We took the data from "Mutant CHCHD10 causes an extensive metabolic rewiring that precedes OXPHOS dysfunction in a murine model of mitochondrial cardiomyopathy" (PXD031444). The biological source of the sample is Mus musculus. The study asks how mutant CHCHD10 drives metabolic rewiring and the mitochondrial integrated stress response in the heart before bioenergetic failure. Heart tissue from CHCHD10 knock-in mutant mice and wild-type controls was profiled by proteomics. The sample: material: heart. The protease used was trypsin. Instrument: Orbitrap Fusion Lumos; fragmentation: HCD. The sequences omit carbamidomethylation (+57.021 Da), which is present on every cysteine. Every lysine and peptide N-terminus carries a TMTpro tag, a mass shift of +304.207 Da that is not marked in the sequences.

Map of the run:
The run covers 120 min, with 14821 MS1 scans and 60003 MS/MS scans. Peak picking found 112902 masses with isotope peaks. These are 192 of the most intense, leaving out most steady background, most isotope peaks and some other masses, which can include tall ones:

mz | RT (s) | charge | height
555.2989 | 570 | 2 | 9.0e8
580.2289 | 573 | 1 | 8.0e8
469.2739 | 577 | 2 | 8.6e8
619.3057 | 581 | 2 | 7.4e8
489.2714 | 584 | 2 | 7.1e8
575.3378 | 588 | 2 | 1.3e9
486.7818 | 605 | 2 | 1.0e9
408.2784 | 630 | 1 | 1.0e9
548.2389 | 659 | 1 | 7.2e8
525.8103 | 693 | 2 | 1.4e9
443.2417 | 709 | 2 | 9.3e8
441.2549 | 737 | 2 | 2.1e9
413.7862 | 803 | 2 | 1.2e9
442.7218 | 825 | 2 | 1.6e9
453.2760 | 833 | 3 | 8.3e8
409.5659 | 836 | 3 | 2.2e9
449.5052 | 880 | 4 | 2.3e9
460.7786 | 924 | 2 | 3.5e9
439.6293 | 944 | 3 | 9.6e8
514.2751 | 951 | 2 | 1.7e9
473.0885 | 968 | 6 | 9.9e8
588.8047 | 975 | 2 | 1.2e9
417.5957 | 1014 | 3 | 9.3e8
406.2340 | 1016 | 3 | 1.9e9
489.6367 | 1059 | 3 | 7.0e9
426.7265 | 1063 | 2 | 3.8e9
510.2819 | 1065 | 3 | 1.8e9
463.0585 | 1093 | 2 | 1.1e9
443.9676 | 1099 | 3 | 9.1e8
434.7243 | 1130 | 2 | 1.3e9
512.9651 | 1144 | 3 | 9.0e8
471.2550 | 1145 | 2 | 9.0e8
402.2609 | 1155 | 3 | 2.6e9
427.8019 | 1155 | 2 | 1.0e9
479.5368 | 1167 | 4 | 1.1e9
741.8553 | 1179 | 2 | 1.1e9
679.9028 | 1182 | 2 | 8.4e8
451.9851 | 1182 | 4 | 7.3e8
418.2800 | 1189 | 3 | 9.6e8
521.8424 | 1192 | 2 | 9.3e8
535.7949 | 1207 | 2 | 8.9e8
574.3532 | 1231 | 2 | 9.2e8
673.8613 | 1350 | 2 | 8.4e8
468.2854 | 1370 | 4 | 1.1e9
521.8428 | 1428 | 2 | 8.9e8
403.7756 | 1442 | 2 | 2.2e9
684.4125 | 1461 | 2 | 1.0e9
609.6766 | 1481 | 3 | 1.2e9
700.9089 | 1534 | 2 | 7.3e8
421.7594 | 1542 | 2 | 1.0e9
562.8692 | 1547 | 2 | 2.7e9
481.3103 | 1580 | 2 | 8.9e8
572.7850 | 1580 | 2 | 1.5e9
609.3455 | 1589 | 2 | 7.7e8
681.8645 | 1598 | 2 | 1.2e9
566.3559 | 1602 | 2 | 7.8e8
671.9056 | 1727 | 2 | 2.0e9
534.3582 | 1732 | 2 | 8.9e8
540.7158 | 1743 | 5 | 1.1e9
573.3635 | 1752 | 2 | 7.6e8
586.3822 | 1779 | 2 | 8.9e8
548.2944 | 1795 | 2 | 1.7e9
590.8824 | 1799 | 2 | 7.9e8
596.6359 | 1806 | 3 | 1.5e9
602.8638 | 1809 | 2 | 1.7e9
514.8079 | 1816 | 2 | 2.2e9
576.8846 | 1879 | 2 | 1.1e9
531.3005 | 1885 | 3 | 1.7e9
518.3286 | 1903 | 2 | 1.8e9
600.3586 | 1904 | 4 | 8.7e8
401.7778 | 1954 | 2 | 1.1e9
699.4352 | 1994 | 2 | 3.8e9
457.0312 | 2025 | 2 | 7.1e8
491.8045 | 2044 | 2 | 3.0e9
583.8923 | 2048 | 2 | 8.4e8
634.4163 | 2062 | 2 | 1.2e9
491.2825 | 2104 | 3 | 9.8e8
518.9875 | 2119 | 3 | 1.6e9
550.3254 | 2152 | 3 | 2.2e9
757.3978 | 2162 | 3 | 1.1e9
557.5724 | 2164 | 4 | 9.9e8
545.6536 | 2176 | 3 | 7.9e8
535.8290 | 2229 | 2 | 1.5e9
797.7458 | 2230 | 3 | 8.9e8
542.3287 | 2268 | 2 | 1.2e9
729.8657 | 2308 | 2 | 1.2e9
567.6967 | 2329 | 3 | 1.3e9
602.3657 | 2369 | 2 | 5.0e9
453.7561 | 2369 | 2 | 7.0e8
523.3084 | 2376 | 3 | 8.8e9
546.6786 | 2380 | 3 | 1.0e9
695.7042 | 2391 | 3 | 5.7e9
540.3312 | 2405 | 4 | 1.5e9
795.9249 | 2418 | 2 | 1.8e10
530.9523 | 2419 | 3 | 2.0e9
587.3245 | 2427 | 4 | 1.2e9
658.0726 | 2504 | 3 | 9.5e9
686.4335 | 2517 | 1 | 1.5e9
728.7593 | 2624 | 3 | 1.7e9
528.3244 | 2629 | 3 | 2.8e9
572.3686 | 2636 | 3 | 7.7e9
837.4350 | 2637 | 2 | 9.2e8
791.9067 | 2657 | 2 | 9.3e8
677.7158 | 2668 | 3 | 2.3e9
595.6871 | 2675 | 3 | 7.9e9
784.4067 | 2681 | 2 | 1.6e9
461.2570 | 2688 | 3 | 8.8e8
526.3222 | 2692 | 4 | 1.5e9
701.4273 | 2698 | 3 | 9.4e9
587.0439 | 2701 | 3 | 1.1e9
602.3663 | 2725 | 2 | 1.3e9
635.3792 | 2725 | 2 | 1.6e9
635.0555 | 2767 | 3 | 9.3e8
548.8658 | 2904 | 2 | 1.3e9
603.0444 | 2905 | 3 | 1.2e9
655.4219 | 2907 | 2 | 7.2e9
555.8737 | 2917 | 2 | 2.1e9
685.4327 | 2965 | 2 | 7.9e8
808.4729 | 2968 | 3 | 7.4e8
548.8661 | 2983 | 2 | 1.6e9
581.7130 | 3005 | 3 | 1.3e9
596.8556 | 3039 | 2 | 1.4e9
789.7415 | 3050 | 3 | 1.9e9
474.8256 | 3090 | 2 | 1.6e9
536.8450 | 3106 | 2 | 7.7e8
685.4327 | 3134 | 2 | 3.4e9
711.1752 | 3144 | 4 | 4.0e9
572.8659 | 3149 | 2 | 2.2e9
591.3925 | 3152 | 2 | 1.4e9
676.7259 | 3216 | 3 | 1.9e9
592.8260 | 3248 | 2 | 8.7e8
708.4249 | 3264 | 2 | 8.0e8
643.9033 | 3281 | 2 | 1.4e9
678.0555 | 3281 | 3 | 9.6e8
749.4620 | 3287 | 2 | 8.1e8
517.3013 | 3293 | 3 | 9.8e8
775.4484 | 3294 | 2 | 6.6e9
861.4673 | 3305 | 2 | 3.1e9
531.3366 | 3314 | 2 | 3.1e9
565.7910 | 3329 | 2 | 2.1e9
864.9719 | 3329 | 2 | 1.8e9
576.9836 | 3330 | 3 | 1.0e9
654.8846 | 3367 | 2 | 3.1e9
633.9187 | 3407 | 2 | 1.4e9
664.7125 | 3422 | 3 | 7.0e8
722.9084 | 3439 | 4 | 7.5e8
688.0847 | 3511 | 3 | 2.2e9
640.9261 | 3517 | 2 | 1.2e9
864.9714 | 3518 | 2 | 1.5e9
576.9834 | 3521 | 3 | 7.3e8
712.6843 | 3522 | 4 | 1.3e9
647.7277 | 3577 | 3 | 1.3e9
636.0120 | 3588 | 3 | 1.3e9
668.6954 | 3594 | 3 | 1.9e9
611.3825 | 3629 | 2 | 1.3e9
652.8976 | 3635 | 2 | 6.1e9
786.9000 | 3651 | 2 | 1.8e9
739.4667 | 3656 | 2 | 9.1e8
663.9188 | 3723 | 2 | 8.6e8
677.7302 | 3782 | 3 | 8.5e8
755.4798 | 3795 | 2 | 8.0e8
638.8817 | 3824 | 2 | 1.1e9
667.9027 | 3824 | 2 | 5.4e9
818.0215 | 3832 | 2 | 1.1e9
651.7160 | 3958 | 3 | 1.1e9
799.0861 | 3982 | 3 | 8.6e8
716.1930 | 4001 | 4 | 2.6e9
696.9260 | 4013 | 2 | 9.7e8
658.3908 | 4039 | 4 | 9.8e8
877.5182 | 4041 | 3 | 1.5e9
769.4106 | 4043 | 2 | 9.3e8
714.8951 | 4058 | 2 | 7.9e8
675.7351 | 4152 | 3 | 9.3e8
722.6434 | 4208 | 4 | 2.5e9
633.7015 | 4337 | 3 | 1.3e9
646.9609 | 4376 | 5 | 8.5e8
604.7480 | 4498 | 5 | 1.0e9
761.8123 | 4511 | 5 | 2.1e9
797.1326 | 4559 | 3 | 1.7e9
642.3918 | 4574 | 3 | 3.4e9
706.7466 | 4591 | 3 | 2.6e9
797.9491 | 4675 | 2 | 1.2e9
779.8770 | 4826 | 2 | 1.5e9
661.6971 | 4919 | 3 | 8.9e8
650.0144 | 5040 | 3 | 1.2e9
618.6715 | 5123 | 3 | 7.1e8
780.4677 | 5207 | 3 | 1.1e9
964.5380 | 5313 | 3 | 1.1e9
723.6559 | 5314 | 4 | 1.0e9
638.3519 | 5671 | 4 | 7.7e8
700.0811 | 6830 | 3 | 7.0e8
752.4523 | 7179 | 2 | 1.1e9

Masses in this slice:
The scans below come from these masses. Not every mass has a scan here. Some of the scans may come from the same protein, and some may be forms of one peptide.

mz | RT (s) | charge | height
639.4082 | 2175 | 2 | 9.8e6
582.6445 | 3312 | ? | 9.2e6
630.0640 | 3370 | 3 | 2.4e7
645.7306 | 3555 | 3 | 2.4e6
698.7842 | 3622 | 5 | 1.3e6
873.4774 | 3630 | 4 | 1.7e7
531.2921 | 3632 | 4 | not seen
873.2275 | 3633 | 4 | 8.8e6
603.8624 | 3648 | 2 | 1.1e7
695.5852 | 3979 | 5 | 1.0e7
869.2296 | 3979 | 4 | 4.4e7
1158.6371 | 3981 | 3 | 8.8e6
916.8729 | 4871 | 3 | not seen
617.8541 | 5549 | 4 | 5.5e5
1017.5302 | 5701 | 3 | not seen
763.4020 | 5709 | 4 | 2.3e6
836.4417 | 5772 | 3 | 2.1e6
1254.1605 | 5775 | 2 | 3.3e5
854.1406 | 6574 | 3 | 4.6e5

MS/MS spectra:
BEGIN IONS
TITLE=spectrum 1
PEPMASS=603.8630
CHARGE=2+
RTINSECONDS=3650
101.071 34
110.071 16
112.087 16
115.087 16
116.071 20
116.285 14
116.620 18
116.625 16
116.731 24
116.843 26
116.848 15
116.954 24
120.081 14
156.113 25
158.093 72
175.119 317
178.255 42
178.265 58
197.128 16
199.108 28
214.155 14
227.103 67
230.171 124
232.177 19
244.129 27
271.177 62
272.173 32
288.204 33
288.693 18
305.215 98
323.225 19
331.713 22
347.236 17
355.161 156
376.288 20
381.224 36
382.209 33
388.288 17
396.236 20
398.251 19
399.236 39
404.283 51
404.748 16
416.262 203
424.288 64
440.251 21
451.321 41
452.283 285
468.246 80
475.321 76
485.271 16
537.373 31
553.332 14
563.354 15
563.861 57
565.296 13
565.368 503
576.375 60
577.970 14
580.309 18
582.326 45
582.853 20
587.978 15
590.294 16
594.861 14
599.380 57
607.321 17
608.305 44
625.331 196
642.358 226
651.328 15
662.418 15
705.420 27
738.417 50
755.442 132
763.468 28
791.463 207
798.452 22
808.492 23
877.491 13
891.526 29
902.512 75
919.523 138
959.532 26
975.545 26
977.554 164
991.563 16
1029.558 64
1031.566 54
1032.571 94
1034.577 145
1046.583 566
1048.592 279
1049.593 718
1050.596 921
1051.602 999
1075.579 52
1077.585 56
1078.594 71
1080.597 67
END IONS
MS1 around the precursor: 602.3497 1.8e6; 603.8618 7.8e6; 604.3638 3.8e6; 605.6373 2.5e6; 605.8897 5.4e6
Sequence: FLPEQLR
How sure: 0.99
Not ruled out: -
Protein: Large ribosomal subunit protein mL37 (Mrpl37, Q921S7)
Ions assigned: 565.368 b2, 175.119 y1, 452.283 b1, 642.358 y5, 791.463 b4, 416.262 y3, 625.331 y5-NH3, 355.161 internal PEQ, 919.523 b5, 755.442 y6, 305.215 whole tag, 468.246 internal LPEQ, 158.093 y1-NH3, 424.288 a1, 271.177 y2-NH3, 738.417 y6-NH3, 399.236 y3-NH3, 101.071 immonium Q, 288.204 y2, 537.373 a2, 891.526 a5, 763.468 a4, 398.251 y3-H2O, 112.087 immonium R-NH3, 662.418 b3, 594.861 precursor-H2O^2, 120.081 immonium F

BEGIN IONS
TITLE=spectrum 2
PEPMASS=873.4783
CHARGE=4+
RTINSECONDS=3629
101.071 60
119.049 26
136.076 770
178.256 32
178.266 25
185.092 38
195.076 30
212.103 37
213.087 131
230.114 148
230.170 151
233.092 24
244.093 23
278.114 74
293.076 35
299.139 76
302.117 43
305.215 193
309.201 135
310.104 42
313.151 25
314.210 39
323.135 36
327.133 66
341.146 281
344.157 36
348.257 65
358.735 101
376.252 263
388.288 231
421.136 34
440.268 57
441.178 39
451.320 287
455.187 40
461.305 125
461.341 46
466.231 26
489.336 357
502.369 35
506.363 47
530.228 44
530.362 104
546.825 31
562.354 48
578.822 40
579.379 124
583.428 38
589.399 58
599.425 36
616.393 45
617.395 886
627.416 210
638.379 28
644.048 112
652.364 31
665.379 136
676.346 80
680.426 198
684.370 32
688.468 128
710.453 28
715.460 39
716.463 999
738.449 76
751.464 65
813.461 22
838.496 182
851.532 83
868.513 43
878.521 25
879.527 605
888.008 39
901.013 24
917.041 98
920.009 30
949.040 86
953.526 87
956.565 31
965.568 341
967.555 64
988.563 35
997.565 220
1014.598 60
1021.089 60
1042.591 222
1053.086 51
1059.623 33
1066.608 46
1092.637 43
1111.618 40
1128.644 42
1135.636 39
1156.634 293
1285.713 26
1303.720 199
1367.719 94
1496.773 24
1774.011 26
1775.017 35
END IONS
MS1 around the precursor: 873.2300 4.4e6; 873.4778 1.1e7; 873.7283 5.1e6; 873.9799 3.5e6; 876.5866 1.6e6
Sequence: AIQVYYNPDQPPKP(+15.99)GMIDSATQK picked at isotope +1
How sure: 0.55
Not ruled out: AIQVYYNPDQPPKPGM(+15.99)IDSATQK picked at isotope +1 (0.40)
Protein: Fibrinogen gamma chain (Fgg, Q8VCM7)
Ions assigned (first sequence): 716.463 b4, 617.395 b3, 136.076 immonium Y, 879.527 b5, 489.336 b2, 1156.634 b7, 451.320 y1, 341.146 internal PDQ, 376.252 b1, 1042.591 b6, 997.565 y13^2, 627.416 internal PPK, 680.426 y3, 305.215 whole tag, 838.496 y5, 230.114 internal TQ, 665.379 y13^3, 213.087 internal PD, 688.468 a4, 579.379 y2, 530.362 internal PK, 1367.719 y10, 953.526 y6, 949.040 y12^2, 851.532 a5, 299.139 internal YY-CO, 278.114 internal YN, 327.133 internal YY, 751.464 y4, 348.257 a1, 967.555 internal PDQPPK, 101.071 immonium Q, 1014.598 a6, 589.399 a3, 1053.086 b13-H2O^2, 562.354 y2-NH3, 461.341 a2, 1066.608 y7, 530.228 internal P(+15.99)GMID, 302.117 internal P(+15.99)GM, 1128.644 a7, 455.187 internal NPDQ, 441.178 internal YYN, 185.092 internal PD-CO, 212.103 internal NP, 502.369 internal PK-CO, 988.563 y13-H2O^2, 1496.773 b10, 244.093 internal DQ

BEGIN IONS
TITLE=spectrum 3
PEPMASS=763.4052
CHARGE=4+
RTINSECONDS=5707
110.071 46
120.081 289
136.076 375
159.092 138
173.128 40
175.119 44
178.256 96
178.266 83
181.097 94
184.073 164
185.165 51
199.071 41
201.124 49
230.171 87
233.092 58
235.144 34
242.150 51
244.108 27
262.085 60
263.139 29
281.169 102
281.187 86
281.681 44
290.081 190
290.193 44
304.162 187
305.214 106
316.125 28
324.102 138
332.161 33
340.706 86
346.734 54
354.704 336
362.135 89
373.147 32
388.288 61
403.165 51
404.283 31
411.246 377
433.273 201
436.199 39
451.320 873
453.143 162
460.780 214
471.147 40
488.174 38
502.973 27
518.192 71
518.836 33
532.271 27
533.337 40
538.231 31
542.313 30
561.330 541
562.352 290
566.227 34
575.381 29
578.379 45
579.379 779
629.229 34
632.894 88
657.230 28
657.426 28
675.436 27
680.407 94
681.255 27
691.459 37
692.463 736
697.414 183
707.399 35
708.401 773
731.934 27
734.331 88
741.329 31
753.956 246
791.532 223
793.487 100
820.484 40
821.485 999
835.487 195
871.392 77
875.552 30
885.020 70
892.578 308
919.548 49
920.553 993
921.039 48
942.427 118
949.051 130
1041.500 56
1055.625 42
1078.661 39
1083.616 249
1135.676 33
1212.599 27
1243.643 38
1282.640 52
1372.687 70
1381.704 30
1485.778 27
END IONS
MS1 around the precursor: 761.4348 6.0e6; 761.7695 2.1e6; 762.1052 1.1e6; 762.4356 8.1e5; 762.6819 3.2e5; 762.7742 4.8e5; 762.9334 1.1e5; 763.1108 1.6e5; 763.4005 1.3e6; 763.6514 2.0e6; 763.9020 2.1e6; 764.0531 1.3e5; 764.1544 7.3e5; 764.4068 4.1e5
Sequence: QQFLVYCEIDGSGNGWTVLQK
How sure: 0.99
Not ruled out: -
Protein: Fibrinogen gamma chain (Fgg, Q8VCM7)
Ions assigned: 821.485 b4, 920.553 b5, 451.320 y1, 579.379 y2, 708.401 b3, 692.463 y3, 561.330 b2, 136.076 immonium Y, 892.578 y5, 562.352 y2-NH3, 120.081 immonium F, 1083.616 b6, 791.532 y4, 433.273 b1, 290.081 internal CE, 453.143 internal YCE, 159.092 immonium W, 324.102 internal YC, 305.214 whole tag, 793.487 a4, 680.407 a3, 518.192 internal CEID, 1372.687 b8, 262.085 internal CE-CO, 346.734 y3^2, 403.165 internal CEI, 242.150 internal LQ, 201.124 internal TV, 281.681 y2-NH3^2, 290.193 y2^2, 1055.625 a6, 173.128 internal TV-CO, 533.337 a2, 1078.661 y6, 1243.643 b7, 566.227 internal YCEI, 235.144 internal VY-CO, 1135.676 y7, 875.552 y5-NH3, 263.139 internal VY, 316.125 internal GSGN, 244.108 internal GW, 1485.778 b9, 675.436 y3-NH3

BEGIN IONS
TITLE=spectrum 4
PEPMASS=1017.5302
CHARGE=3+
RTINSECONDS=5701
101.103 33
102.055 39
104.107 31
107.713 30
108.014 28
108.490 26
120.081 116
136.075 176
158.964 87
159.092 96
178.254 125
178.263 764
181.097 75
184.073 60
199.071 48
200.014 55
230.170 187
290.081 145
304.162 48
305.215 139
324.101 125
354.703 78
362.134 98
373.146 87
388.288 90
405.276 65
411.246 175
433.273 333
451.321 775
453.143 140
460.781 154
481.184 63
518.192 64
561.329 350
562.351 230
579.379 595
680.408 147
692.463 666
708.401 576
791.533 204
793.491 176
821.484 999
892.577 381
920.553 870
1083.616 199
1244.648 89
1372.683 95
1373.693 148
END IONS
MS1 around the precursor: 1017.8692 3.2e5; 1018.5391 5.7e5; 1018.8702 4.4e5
Same neutral mass as scan 3, at another charge and at about the same time. Shared peaks include that scan's b5, b6, b8, y1, y2, y3, y4 and y5.
Sequence: QQFLVYCEIDGSGNGWTVLQK
How sure: 0.90
Not ruled out: -
Protein: Fibrinogen gamma chain (Fgg, Q8VCM7)
Ions assigned: 821.484 b4, 920.553 b5, 451.321 y1, 692.463 y3, 579.379 y2, 708.401 b3, 892.577 y5, 561.329 b2, 433.273 b1, 562.351 y2-NH3, 791.533 y4, 1083.616 b6, 793.491 a4, 136.075 immonium Y, 1373.693 b8 M+1, 680.408 a3, 290.081 internal CE, 453.143 internal YCE, 305.215 whole tag, 324.101 internal YC, 120.081 immonium F, 159.092 immonium W, 1372.683 b8, 405.276 a1, 518.192 internal CEID, 102.055 immonium E

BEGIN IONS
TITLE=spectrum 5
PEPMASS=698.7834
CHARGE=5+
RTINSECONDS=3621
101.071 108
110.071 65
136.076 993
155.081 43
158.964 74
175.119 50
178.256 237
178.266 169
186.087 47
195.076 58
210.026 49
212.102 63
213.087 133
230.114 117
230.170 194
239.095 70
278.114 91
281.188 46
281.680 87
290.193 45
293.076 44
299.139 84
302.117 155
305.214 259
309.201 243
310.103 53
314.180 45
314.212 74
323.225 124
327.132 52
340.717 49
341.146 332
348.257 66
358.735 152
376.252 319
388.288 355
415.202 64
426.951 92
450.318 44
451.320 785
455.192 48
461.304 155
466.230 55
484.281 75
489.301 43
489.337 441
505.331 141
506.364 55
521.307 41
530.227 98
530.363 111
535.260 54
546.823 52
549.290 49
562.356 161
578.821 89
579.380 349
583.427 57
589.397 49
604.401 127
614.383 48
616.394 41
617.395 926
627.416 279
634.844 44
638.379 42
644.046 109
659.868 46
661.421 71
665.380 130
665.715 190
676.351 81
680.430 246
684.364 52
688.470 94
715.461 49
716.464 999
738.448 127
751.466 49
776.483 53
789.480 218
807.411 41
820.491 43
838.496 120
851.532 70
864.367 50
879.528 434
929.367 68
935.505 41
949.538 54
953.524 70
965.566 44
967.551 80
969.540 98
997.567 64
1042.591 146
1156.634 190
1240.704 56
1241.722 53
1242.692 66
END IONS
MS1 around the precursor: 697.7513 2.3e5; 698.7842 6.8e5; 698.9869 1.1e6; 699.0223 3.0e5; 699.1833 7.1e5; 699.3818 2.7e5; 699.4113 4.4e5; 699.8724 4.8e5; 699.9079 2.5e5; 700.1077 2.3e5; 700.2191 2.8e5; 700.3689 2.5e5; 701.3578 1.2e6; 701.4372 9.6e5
Sequence: AIQVYYNPDQPPKPGM(+15.99)IDSATQK
How sure: 0.98
Not ruled out: -
Protein: Fibrinogen gamma chain (Fgg, Q8VCM7)
Ions assigned: 716.464 b4, 136.076 immonium Y, 617.395 b3, 451.320 y1, 489.337 b2, 879.528 b5, 579.380 y2, 341.146 internal PDQ, 376.252 b1, 627.416 internal PPK, 305.214 whole tag, 680.430 y3, 665.715 y13^3 M+1, 1156.634 b7, 562.356 y2-NH3, 302.117 internal PGM(+15.99), 1042.591 b6, 213.087 internal PD, 665.380 y13^3, 838.496 y5, 230.114 internal TQ, 530.363 internal PK, 101.071 immonium Q, 530.227 internal PGM(+15.99)ID, 688.470 a4, 278.114 internal YN, 281.680 y2-NH3^2, 299.139 internal YY-CO, 967.551 internal PDQPPK, 953.524 y6, 851.532 a5, 348.257 a1, 415.202 internal PGM(+15.99)I, 997.567 y13^2, 212.102 internal NP, 327.132 internal YY, 684.364 y10^2, 589.397 a3, 340.717 y3^2, 751.466 y4, 455.192 internal NPDQ, 290.193 y2^2, 965.566 y13-CH4SO^2, 820.491 y5-H2O, 155.081 internal PG, 935.505 y6-H2O

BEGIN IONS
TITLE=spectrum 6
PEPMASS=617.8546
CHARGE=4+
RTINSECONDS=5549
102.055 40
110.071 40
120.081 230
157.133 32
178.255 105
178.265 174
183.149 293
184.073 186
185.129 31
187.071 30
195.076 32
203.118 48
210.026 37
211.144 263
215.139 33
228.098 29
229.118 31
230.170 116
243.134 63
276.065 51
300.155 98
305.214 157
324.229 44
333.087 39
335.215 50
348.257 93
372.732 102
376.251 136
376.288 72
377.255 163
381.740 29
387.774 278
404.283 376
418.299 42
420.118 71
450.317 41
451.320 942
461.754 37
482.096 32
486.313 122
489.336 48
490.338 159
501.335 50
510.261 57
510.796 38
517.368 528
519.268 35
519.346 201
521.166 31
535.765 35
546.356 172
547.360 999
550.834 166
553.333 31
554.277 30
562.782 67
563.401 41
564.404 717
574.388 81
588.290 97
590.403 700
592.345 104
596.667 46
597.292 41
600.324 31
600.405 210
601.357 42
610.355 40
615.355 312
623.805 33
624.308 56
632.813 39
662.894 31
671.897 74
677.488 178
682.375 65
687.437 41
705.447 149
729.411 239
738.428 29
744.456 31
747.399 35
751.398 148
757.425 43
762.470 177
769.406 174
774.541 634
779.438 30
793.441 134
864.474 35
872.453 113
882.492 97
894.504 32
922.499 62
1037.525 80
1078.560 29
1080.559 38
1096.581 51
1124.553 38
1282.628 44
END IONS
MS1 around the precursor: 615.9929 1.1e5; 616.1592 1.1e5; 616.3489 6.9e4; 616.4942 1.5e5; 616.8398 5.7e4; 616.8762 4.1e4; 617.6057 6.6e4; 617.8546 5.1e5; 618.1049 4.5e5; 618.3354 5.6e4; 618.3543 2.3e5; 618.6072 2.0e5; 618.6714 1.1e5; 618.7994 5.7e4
Sequence: VLTSGCDSSALEGLPLIK
How sure: 0.99
Not ruled out: -
Protein: Copper homeostasis protein cutC homolog (Cutc, Q9D8X1)
Ions assigned: 451.320 y1, 564.404 y2, 774.541 y4, 517.368 b2, 404.283 b1, 387.774 y4^2, 600.405 b3-H2O, 677.488 y3, 762.470 b5, 305.214 whole tag, 705.447 b4, 300.155 internal LEG, 1037.525 b7, 376.288 a1, 420.118 internal SGCD, 922.499 b6, 324.229 internal LPL, 1282.628 b10, 687.437 b4-H2O, 102.055 immonium E, 333.087 internal GCD, 1124.553 b8, 894.504 a6, 744.456 b5-H2O

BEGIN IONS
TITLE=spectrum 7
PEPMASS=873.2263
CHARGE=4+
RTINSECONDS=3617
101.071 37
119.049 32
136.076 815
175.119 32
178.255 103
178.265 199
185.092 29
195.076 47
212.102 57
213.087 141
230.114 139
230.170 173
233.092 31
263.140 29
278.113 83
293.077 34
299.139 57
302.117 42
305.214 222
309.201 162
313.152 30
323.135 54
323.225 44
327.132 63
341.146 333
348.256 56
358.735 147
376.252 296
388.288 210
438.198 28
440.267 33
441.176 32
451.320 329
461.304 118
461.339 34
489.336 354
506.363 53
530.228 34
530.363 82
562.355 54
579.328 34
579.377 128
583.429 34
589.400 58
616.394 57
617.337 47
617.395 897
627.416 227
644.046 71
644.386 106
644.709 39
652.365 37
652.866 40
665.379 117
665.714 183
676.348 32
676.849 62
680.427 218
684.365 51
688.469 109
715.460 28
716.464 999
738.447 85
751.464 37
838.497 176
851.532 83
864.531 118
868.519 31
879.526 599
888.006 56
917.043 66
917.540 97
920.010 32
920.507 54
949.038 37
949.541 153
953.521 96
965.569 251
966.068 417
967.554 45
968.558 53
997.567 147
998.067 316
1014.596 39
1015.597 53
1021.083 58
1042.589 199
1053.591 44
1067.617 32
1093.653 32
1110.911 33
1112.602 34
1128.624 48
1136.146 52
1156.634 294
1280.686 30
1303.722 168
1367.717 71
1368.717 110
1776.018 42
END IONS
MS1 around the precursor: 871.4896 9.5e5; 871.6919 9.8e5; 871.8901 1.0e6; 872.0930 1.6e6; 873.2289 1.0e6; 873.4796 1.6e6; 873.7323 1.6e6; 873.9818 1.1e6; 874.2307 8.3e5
The same neutral mass as scan 5, at another charge and at about the same time. The peaks in common include that scan's y2, y3, y4, y5, y6, y10^2, y13^2 and y13^3.
Sequence: AIQVYYNPDQPPKPGM(+15.99)IDSATQK
How sure: 0.99
Not ruled out: -
Protein: Fibrinogen gamma chain (Fgg, Q8VCM7)
Ions assigned: 716.464 b4, 617.395 b3, 136.076 immonium Y, 879.526 b5, 966.068 y13-CH4SO^2 M+1, 489.336 b2, 341.146 internal PDQ, 451.320 y1, 998.067 y13^2 M+1, 376.252 b1, 1156.634 b7, 965.569 y13-CH4SO^2, 627.416 internal PPK, 305.214 whole tag, 680.427 y3, 1042.589 b6, 665.714 y13^3 M+1, 838.497 y5, 1303.722 y10-CH4SO, 997.567 y13^2, 213.087 internal PD, 230.114 internal TQ, 579.377 y2, 665.379 y13^3, 1368.717 b9, 688.469 a4, 917.540 y12-CH4SO^2 M+1, 953.521 y6, 851.532 a5, 278.113 internal YN, 530.363 internal PK, 1367.717 y10, 917.043 y12-CH4SO^2, 327.132 internal YY, 589.400 a3, 212.102 internal NP, 299.139 internal YY-CO, 348.256 a1, 562.355 y2-NH3, 968.558 internal PDQPPK M+1, 684.365 y10^2, 967.554 internal PDQPPK, 302.117 internal PGM(+15.99), 652.866 y10-CH4SO^2 M+1, 1014.596 a6, 652.365 y10-CH4SO^2, 101.071 immonium Q, 949.038 y12^2, 751.464 y4, 530.228 internal PGM(+15.99)ID, 461.339 a2, 441.176 internal YYN, 263.140 internal VY, 185.092 internal PD-CO, 438.198 internal PDQP

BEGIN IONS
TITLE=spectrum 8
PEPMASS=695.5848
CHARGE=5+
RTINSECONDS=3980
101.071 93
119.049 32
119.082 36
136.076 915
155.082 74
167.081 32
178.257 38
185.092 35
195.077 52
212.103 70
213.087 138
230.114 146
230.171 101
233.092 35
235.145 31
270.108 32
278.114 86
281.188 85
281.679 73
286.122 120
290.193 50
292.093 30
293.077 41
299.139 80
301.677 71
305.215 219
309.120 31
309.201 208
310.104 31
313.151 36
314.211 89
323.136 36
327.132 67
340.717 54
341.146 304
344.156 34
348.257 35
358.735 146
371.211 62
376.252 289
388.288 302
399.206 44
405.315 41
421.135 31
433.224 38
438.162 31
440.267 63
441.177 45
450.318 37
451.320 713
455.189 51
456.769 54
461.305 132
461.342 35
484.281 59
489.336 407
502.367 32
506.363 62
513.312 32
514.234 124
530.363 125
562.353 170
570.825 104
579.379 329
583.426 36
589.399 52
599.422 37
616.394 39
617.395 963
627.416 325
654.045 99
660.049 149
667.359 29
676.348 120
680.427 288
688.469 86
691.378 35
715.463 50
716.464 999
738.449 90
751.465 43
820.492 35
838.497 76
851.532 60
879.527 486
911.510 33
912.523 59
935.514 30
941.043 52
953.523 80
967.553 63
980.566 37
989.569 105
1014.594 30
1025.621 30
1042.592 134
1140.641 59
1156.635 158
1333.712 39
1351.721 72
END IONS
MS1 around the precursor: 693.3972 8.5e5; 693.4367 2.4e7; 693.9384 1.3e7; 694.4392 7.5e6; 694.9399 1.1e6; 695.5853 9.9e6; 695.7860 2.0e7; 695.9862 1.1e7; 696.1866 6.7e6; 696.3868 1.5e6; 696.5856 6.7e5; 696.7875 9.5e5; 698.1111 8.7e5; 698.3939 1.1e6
Compared with scan 7, this peptide measures about 15.99 Da lighter. The peaks in common include that scan's b6, b7, y1, y2, y3, y4, y5 and y6. Shifted by that mass, divided by the ion's charge: scan 7's y10 to 1351.721, y12^2 to 941.043, y13^2 to 989.569, y13^3 to 660.049.
Sequence: AIQVYYNPDQPPKPGMIDSATQK
How sure: 0.99
Not ruled out: -
Protein: Fibrinogen gamma chain (Fgg, Q8VCM7)
Ions assigned: 716.464 b4, 617.395 b3, 136.076 immonium Y, 451.320 y1, 879.527 b5, 489.336 b2, 579.379 y2, 627.416 internal PPK, 341.146 internal PDQ, 376.252 b1, 680.427 y3, 305.215 whole tag, 562.353 y2-NH3, 1156.635 b7, 660.049 y13^3, 230.114 internal TQ, 213.087 internal PD, 1042.592 b6, 530.363 internal PK, 514.234 internal PGMID, 286.122 internal PGM, 989.569 y13^2, 101.071 immonium Q, 278.114 internal YN, 688.469 a4, 299.139 internal YY-CO, 953.523 y6, 838.497 y5, 155.082 internal PG, 281.679 y2-NH3^2, 1351.721 y10, 212.103 internal NP, 327.132 internal YY, 967.553 internal PDQPPK, 851.532 a5, 340.717 y3^2, 589.399 a3, 941.043 y12^2, 455.189 internal NPDQ, 290.193 y2^2, 441.177 internal YYN, 399.206 internal PGMI, 751.465 y4, 1333.712 y10-H2O, 980.566 y13-H2O^2, 461.342 a2, 348.257 a1, 185.092 internal PD-CO, 820.492 y5-H2O, 502.367 internal PK-CO, 935.514 y6-H2O, 1014.594 a6, 667.359 y10-H2O^2

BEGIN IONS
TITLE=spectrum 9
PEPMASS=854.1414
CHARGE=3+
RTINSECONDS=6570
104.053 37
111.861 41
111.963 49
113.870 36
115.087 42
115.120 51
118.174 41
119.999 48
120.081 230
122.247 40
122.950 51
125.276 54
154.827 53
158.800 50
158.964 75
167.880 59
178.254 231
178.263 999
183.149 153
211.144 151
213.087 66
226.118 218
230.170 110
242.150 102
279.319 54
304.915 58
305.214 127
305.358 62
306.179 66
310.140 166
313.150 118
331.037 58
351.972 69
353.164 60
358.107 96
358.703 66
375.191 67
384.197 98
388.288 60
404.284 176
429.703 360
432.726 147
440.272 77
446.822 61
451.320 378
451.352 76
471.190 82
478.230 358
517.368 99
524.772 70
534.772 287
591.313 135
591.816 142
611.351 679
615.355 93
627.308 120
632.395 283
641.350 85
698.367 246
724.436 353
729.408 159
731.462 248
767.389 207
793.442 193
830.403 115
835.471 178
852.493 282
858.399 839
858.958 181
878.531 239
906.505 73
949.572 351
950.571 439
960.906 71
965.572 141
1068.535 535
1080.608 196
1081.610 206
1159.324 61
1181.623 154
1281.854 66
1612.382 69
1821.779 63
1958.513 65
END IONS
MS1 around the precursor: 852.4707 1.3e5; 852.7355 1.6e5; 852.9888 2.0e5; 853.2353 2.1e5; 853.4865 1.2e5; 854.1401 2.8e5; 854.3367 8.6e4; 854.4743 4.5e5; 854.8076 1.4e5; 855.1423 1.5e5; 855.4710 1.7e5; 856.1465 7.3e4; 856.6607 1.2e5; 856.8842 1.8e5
Sequence: ETYCPLIVDSLIQLCK
How sure: 0.99
Not ruled out: -
Protein: Large ribosomal subunit protein mL37 (Mrpl37, Q921S7)
Ions assigned: 858.399 b4, 611.351 y2, 1068.535 b6, 451.320 y1, 724.436 y3, 852.493 y4, 698.367 b3, 835.471 y4-NH3, 1181.623 b7, 965.572 y5, 305.214 whole tag, 830.403 a4, 306.179 y2^2

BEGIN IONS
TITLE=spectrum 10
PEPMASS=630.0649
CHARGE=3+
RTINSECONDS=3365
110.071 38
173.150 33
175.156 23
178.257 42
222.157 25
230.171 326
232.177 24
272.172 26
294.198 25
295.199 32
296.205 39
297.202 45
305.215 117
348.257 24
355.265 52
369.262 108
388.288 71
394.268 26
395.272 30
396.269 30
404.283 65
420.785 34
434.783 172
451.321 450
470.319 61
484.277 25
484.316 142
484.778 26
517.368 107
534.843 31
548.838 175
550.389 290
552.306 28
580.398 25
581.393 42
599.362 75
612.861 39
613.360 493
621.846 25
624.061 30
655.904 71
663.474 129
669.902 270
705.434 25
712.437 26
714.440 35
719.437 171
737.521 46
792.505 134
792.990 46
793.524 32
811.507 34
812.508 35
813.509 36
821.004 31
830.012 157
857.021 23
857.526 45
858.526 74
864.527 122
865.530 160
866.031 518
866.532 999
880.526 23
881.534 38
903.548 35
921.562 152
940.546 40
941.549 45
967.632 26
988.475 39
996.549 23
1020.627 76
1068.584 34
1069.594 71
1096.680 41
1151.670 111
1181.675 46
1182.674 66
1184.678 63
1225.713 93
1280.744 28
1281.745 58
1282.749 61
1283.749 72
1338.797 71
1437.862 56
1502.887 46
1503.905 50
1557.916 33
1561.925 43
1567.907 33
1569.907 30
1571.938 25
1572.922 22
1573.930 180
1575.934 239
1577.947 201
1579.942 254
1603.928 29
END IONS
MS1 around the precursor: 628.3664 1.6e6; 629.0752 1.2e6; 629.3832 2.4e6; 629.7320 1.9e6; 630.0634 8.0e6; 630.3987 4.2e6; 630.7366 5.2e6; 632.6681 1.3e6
Sequence: KMVEEIVK
How sure: 0.99
Not ruled out: -
Protein: Fibrinogen gamma chain (Fgg, Q8VCM7)
Ions assigned: 613.360 b5^2, 451.321 y1, 550.389 y2, 669.902 b6^2, 548.838 b4^2, 434.783 b2^2, 719.437 b7^2, 921.562 y5, 484.316 b3^2, 663.474 y3, 305.215 whole tag, 1151.670 y7, 369.262 b1^2, 1225.713 b5, 1020.627 y6, 1338.797 b6, 1437.862 b7, 737.521 b1, 1096.680 b4, 903.548 y5-H2O, 624.061 precursor-H2O^3, 967.632 b3

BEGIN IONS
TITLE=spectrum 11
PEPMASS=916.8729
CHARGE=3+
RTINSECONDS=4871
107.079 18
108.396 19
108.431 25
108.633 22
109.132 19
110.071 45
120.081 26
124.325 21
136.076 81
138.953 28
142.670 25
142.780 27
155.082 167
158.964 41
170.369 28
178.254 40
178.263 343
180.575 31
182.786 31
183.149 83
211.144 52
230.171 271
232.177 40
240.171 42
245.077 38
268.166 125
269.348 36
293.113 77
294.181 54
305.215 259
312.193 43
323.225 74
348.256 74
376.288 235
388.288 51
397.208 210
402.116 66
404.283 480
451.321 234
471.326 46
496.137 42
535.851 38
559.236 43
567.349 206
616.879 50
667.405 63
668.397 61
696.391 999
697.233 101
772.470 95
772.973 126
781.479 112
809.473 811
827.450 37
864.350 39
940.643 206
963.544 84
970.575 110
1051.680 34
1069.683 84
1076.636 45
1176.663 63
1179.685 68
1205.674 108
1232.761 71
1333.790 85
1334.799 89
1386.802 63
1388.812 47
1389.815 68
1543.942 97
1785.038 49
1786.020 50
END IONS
Sequence: VYEIPGLEPITYEGKK
How sure: 0.99
Not ruled out: -
Protein: Large ribosomal subunit protein mL37 (Mrpl37, Q921S7)
Ions assigned: 696.391 b3, 809.473 b4, 404.283 b1, 305.215 whole tag, 376.288 a1, 451.321 y1, 397.208 internal EIPG, 567.349 b2, 940.643 y3, 155.082 internal PG, 772.973 y8^2 M+1, 268.166 internal IPG, 781.479 a4, 970.575 y12^2, 1205.674 b8, 1543.942 y8, 772.470 y8^2, 1334.799 y6 M+1, 1333.790 y6, 963.544 b6, 1069.683 y4, 183.149 internal IP-CO, 136.076 immonium Y, 293.113 internal YE, 1232.761 y5, 667.405 y6^2, 668.397 a3, 294.181 internal PIT-H2O, 211.144 internal IP, 616.879 y5^2, 1076.636 b7, 312.193 internal PIT, 1051.680 y4-H2O

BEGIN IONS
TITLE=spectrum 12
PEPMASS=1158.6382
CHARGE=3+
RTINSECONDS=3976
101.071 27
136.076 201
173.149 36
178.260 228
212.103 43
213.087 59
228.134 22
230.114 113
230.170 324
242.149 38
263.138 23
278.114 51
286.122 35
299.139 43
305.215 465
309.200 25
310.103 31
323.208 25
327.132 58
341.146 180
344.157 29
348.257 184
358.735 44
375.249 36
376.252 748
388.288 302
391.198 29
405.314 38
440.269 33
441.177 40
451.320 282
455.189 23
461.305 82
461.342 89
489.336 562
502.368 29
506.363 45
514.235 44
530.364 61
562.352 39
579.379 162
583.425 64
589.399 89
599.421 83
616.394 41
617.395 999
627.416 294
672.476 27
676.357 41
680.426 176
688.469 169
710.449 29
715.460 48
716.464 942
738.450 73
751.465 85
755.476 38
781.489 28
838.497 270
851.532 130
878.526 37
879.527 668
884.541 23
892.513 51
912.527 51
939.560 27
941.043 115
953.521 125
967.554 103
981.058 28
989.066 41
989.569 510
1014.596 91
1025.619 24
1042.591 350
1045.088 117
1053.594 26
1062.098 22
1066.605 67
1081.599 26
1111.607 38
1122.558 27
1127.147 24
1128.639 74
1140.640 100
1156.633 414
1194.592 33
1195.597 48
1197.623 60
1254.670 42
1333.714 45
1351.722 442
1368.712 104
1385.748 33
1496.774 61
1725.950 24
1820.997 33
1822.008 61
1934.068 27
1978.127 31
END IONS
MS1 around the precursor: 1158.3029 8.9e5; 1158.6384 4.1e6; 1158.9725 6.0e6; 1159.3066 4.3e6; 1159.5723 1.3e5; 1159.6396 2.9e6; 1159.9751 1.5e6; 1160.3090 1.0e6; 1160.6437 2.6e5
Same neutral mass as scan 8, at another charge and at about the same time. Recurring here: that scan's y2, y3, y4, y5, y6, y10, y12^2 and y13^2.
Sequence: AIQVYYNPDQPPKPGMIDSATQK
How sure: 0.99
Not ruled out: -
Protein: Fibrinogen gamma chain (Fgg, Q8VCM7)
Ions assigned: 617.395 b3, 716.464 b4, 376.252 b1, 879.527 b5, 489.336 b2, 989.569 y13^2, 305.215 whole tag, 1351.722 y10, 1156.633 b7, 1042.591 b6, 627.416 internal PPK, 451.320 y1, 838.497 y5, 136.076 immonium Y, 348.257 a1, 341.146 internal PDQ, 680.426 y3, 688.469 a4, 579.379 y2, 851.532 a5, 953.521 y6, 1045.088 y14-NH3^2, 941.043 y12^2, 230.114 internal TQ, 1368.712 b9, 967.554 internal PDQPPK, 1014.596 a6, 589.399 a3, 461.342 a2, 751.465 y4, 1128.639 a7, 1066.605 y7, 530.364 internal PK, 1496.774 b10, 213.087 internal PD, 327.132 internal YY, 912.527 internal PPKPGM, 278.114 internal YN, 892.513 y11^2, 1333.714 y10-H2O, 514.235 internal PGMID, 212.103 internal NP, 299.139 internal YY-CO, 1254.670 y9, 441.177 internal YYN, 562.352 y2-NH3, 755.476 internal QPPK, 242.149 internal IQ, 286.122 internal PGM, 1978.127 y13, 502.368 internal PK-CO, 391.198 internal QVY, 781.489 internal PPKPG, 981.058 y13-NH3^2, 101.071 immonium Q, 1053.594 y14^2, 263.138 internal VY, 455.189 internal NPDQ, 1062.098 b13^2, 228.134 internal QV

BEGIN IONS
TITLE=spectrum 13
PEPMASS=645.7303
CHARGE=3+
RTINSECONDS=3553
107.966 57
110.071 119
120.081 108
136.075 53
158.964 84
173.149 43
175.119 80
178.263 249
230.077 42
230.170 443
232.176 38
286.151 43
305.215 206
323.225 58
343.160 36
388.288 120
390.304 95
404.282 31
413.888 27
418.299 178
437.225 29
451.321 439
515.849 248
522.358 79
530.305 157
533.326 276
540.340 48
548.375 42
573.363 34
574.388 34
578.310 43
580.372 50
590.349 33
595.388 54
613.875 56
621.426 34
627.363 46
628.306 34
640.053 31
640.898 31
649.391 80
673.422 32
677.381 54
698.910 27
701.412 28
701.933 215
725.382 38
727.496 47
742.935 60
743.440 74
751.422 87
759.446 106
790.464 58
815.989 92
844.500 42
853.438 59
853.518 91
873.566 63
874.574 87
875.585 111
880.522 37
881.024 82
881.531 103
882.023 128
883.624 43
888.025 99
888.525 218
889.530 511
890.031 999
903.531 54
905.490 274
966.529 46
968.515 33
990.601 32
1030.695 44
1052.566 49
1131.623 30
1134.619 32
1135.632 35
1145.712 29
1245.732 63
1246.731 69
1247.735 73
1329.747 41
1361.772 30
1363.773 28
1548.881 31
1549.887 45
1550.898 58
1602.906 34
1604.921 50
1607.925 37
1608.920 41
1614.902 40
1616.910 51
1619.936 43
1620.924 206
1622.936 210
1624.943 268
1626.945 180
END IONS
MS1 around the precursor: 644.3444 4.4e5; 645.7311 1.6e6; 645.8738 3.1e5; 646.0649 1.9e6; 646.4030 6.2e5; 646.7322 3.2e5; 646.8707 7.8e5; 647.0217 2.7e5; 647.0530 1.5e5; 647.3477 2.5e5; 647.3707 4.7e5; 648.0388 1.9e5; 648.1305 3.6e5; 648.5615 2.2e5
Sequence: IDGSLDFKK
How sure: 0.99
Not ruled out: -
Protein: Fibrinogen gamma chain (Fgg, Q8VCM7)
Ions assigned: 451.321 y1, 533.326 b2, 905.490 b6, 515.849 y3^2, 701.933 y7^2, 305.215 whole tag, 418.299 b1, 120.081 immonium F, 759.446 y8^2, 390.304 a1, 743.440 b8^2 M+1, 742.935 b8^2, 790.464 b5, 677.381 b4, 1052.566 b7, 1030.695 y3, 883.624 y2, 573.363 y4^2, 590.349 b3, 673.422 y6^2, 640.053 precursor-NH3^3, 1145.712 y4

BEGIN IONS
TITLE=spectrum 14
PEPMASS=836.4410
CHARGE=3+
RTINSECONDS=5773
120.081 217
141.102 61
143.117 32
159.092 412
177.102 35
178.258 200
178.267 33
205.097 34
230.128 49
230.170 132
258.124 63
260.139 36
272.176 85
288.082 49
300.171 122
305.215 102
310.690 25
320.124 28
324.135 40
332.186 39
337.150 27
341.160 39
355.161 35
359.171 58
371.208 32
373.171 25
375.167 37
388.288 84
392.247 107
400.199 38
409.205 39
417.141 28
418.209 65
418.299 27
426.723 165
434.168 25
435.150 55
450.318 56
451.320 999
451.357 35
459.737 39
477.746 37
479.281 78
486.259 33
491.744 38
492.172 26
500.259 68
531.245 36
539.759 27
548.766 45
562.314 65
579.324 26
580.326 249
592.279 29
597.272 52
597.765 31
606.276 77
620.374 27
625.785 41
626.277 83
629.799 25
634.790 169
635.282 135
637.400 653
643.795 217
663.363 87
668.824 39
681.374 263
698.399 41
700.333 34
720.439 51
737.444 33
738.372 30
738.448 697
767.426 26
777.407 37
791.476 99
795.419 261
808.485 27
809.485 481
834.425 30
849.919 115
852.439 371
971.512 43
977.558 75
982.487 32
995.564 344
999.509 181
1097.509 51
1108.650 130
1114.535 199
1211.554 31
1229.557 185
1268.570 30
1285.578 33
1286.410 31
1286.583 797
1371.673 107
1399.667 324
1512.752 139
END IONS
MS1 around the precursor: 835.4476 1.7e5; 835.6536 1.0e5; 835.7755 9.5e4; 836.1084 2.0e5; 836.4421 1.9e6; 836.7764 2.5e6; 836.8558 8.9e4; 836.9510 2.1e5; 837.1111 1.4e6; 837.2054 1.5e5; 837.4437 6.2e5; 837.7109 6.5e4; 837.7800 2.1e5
Sequence: SSTTNGFDDGIIWATWK
How sure: 0.99
Not ruled out: -
Protein: Fibrinogen gamma chain (Fgg, Q8VCM7)
Ions assigned: 451.320 y1, 1286.583 b10, 738.448 y3, 637.400 y2, 809.485 y4, 159.092 immonium W, 852.439 b6, 995.564 y5, 1399.667 b11, 681.374 b4, 795.419 b5, 580.326 b3, 120.081 immonium F, 1114.535 b8, 1229.557 b9, 999.509 b7, 1512.752 b12, 1108.650 y6, 300.171 internal IW, 1371.673 a11, 392.247 b1, 305.215 whole tag, 791.476 y4-H2O, 663.363 b4-H2O, 272.176 internal IW-CO, 479.281 b2, 977.558 y5-H2O, 562.314 b3-H2O, 258.124 internal WA, 359.171 internal WAT, 435.150 internal GFDD, 720.439 y3-H2O, 1097.509 b8-NH3, 230.128 internal WA-CO, 288.082 internal DDG, 971.512 a7, 341.160 internal WAT-H2O, 777.407 b5-H2O, 177.102 internal GF-CO, 205.097 internal GF, 371.208 internal IWA, 982.487 b7-NH3, 1211.554 b9-H2O, 1268.570 b10-H2O, 834.425 b6-H2O, 320.124 internal GFD, 620.374 y2-NH3, 767.426 a5, 434.168 internal NGFD, 310.690 y2-NH3^2

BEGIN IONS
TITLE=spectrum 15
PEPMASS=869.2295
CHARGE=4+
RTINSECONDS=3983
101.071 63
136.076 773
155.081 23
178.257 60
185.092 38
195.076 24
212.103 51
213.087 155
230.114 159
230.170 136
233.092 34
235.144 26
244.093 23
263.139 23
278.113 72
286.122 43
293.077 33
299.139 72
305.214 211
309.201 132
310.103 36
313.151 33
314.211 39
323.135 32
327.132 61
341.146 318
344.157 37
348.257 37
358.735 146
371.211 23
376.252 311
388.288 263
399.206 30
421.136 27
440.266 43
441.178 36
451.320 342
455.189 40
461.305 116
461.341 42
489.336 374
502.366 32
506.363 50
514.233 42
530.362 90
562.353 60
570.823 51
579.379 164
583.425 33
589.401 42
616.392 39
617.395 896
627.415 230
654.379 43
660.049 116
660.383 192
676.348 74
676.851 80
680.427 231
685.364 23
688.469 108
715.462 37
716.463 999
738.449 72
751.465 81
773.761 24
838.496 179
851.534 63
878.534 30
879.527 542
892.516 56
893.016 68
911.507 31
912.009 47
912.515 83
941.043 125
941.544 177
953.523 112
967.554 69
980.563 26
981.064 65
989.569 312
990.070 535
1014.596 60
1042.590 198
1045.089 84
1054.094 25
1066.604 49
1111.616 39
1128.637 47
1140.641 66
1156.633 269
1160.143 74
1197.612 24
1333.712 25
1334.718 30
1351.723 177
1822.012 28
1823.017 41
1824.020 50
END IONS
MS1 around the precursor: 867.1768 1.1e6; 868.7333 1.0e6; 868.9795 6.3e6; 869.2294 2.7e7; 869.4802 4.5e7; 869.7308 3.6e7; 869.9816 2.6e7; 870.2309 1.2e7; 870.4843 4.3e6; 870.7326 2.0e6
Same neutral mass as scan 8, in a different charge state and at about the same time. Shared peaks include that scan's y3, y4, y5, y6, y10, y12^2, y13^2 and y13^3.
Sequence: AIQVYYNPDQPPKPGMIDSATQK
How sure: 0.99
Not ruled out: -
Protein: Fibrinogen gamma chain (Fgg, Q8VCM7)
Ions assigned: 716.463 b4, 617.395 b3, 136.076 immonium Y, 879.527 b5, 990.070 y13^2 M+1, 489.336 b2, 451.320 y1, 341.146 internal PDQ, 989.569 y13^2, 376.252 b1, 1156.633 b7, 680.427 y3, 627.415 internal PPK, 305.214 whole tag, 1042.590 b6, 660.383 y13^3 M+1, 838.496 y5, 1351.723 y10, 941.544 y12^2 M+1, 579.379 y2, 230.114 internal TQ, 213.087 internal PD, 941.043 y12^2, 660.049 y13^3, 953.523 y6, 688.469 a4, 530.362 internal PK, 1045.089 y14-NH3^2, 751.465 y4, 278.113 internal YN, 299.139 internal YY-CO, 967.554 internal PDQPPK, 893.016 y11^2 M+1, 981.064 y13-NH3^2, 101.071 immonium Q, 851.534 a5, 327.132 internal YY, 562.353 y2-NH3, 1014.596 a6, 892.516 y11^2, 212.103 internal NP, 1066.604 y7, 1128.637 a7, 286.122 internal PGM, 461.341 a2, 589.401 a3, 514.233 internal PGMID, 455.189 internal NPDQ, 185.092 internal PD-CO, 348.257 a1, 441.178 internal YYN, 502.366 internal PK-CO, 399.206 internal PGMI, 1334.718 y10-H2O M+1, 980.563 y13-H2O^2, 235.144 internal VY-CO, 1333.712 y10-H2O, 263.139 internal VY, 244.093 internal DQ, 155.081 internal PG

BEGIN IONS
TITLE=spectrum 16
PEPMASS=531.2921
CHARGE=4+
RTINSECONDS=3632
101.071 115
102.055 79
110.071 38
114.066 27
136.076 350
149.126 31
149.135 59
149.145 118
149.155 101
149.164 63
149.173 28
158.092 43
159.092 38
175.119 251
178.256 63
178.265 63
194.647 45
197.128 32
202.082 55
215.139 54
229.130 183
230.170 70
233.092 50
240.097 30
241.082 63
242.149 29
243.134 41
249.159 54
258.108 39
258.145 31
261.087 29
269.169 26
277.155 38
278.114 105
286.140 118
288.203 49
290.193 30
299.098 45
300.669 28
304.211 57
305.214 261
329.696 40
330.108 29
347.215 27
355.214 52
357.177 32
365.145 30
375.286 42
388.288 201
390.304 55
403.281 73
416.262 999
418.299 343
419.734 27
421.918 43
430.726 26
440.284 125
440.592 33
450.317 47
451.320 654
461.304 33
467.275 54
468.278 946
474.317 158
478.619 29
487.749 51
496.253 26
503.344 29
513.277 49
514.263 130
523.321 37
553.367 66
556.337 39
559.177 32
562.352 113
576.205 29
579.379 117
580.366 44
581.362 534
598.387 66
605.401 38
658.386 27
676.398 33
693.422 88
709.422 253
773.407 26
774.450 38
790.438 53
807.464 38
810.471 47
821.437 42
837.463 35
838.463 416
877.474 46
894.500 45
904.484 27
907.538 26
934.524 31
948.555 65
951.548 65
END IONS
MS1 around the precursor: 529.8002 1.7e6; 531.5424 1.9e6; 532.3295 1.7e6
Sequence: YLQEIYNSNNQK
How sure: 0.99
Not ruled out: -
Protein: Fibrinogen gamma chain (Fgg, Q8VCM7)
Ions assigned: 468.278 b1, 451.320 y1, 581.362 b2, 838.463 b4, 136.076 immonium Y, 305.214 whole tag, 709.422 b3, 440.284 a1, 579.379 y2, 101.071 immonium Q, 562.352 y2-NH3, 278.114 internal YN, 693.422 y3, 102.055 immonium E, 553.367 a2, 951.548 b5, 202.082 internal NS, 215.139 internal EI-CO, 249.159 internal IY-CO, 790.438 y4-NH3, 810.471 a4, 877.474 y5-NH3, 894.500 y5, 821.437 b4-NH3, 243.134 internal EI, 258.108 internal QE, 277.155 internal IY, 807.464 y4, 676.398 y3-NH3, 934.524 b5-NH3, 290.193 y2^2, 240.097 internal QE-H2O, 365.145 internal YNS, 242.149 internal LQ, 347.215 y3^2

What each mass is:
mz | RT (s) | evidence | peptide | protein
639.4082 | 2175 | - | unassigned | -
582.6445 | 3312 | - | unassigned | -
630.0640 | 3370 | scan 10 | KMVEEIVK | Fgg
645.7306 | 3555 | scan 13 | IDGSLDFKK | Fgg
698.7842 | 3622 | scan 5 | AIQVYYNPDQPPKPGM(+15.99)IDSATQK | Fgg
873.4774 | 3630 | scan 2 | AIQVYYNPDQPPKP(+15.99)GMIDSATQK picked at isotope +1 (site uncertain) | Fgg
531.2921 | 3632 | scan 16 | YLQEIYNSNNQK | Fgg
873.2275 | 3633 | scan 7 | AIQVYYNPDQPPKPGM(+15.99)IDSATQK | Fgg
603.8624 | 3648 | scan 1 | FLPEQLR | Mrpl37
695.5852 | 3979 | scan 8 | AIQVYYNPDQPPKPGMIDSATQK | Fgg
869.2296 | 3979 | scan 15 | AIQVYYNPDQPPKPGMIDSATQK | Fgg
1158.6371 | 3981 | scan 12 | AIQVYYNPDQPPKPGMIDSATQK | Fgg
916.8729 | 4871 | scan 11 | VYEIPGLEPITYEGKK | Mrpl37
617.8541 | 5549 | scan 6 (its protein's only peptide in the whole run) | VLTSGCDSSALEGLPLIK | Cutc (rests on one peptide)
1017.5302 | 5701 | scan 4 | QQFLVYCEIDGSGNGWTVLQK | Fgg
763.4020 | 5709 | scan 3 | QQFLVYCEIDGSGNGWTVLQK | Fgg
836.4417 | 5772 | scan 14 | SSTTNGFDDGIIWATWK | Fgg
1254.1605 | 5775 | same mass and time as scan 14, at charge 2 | SSTTNGFDDGIIWATWK | Fgg
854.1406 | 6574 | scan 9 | ETYCPLIVDSLIQLCK | Mrpl37

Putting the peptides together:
- Scans 1, 9 and 11: 3 peptides of Large ribosomal subunit protein mL37 (Mrpl37, Q921S7). These scans cover residues 49-64, 174-189 and 304-310 of its 423 residues.
- Scans 2, 3, 4, 5, 7, 8, 10, 12, 13, 14, 15 and 16: 6 peptides of Fibrinogen gamma chain (Fgg, Q8VCM7). These scans cover residues 88-110, 113-120, 134-145, 201-221, 223-231 and 382-398 of its 436 residues.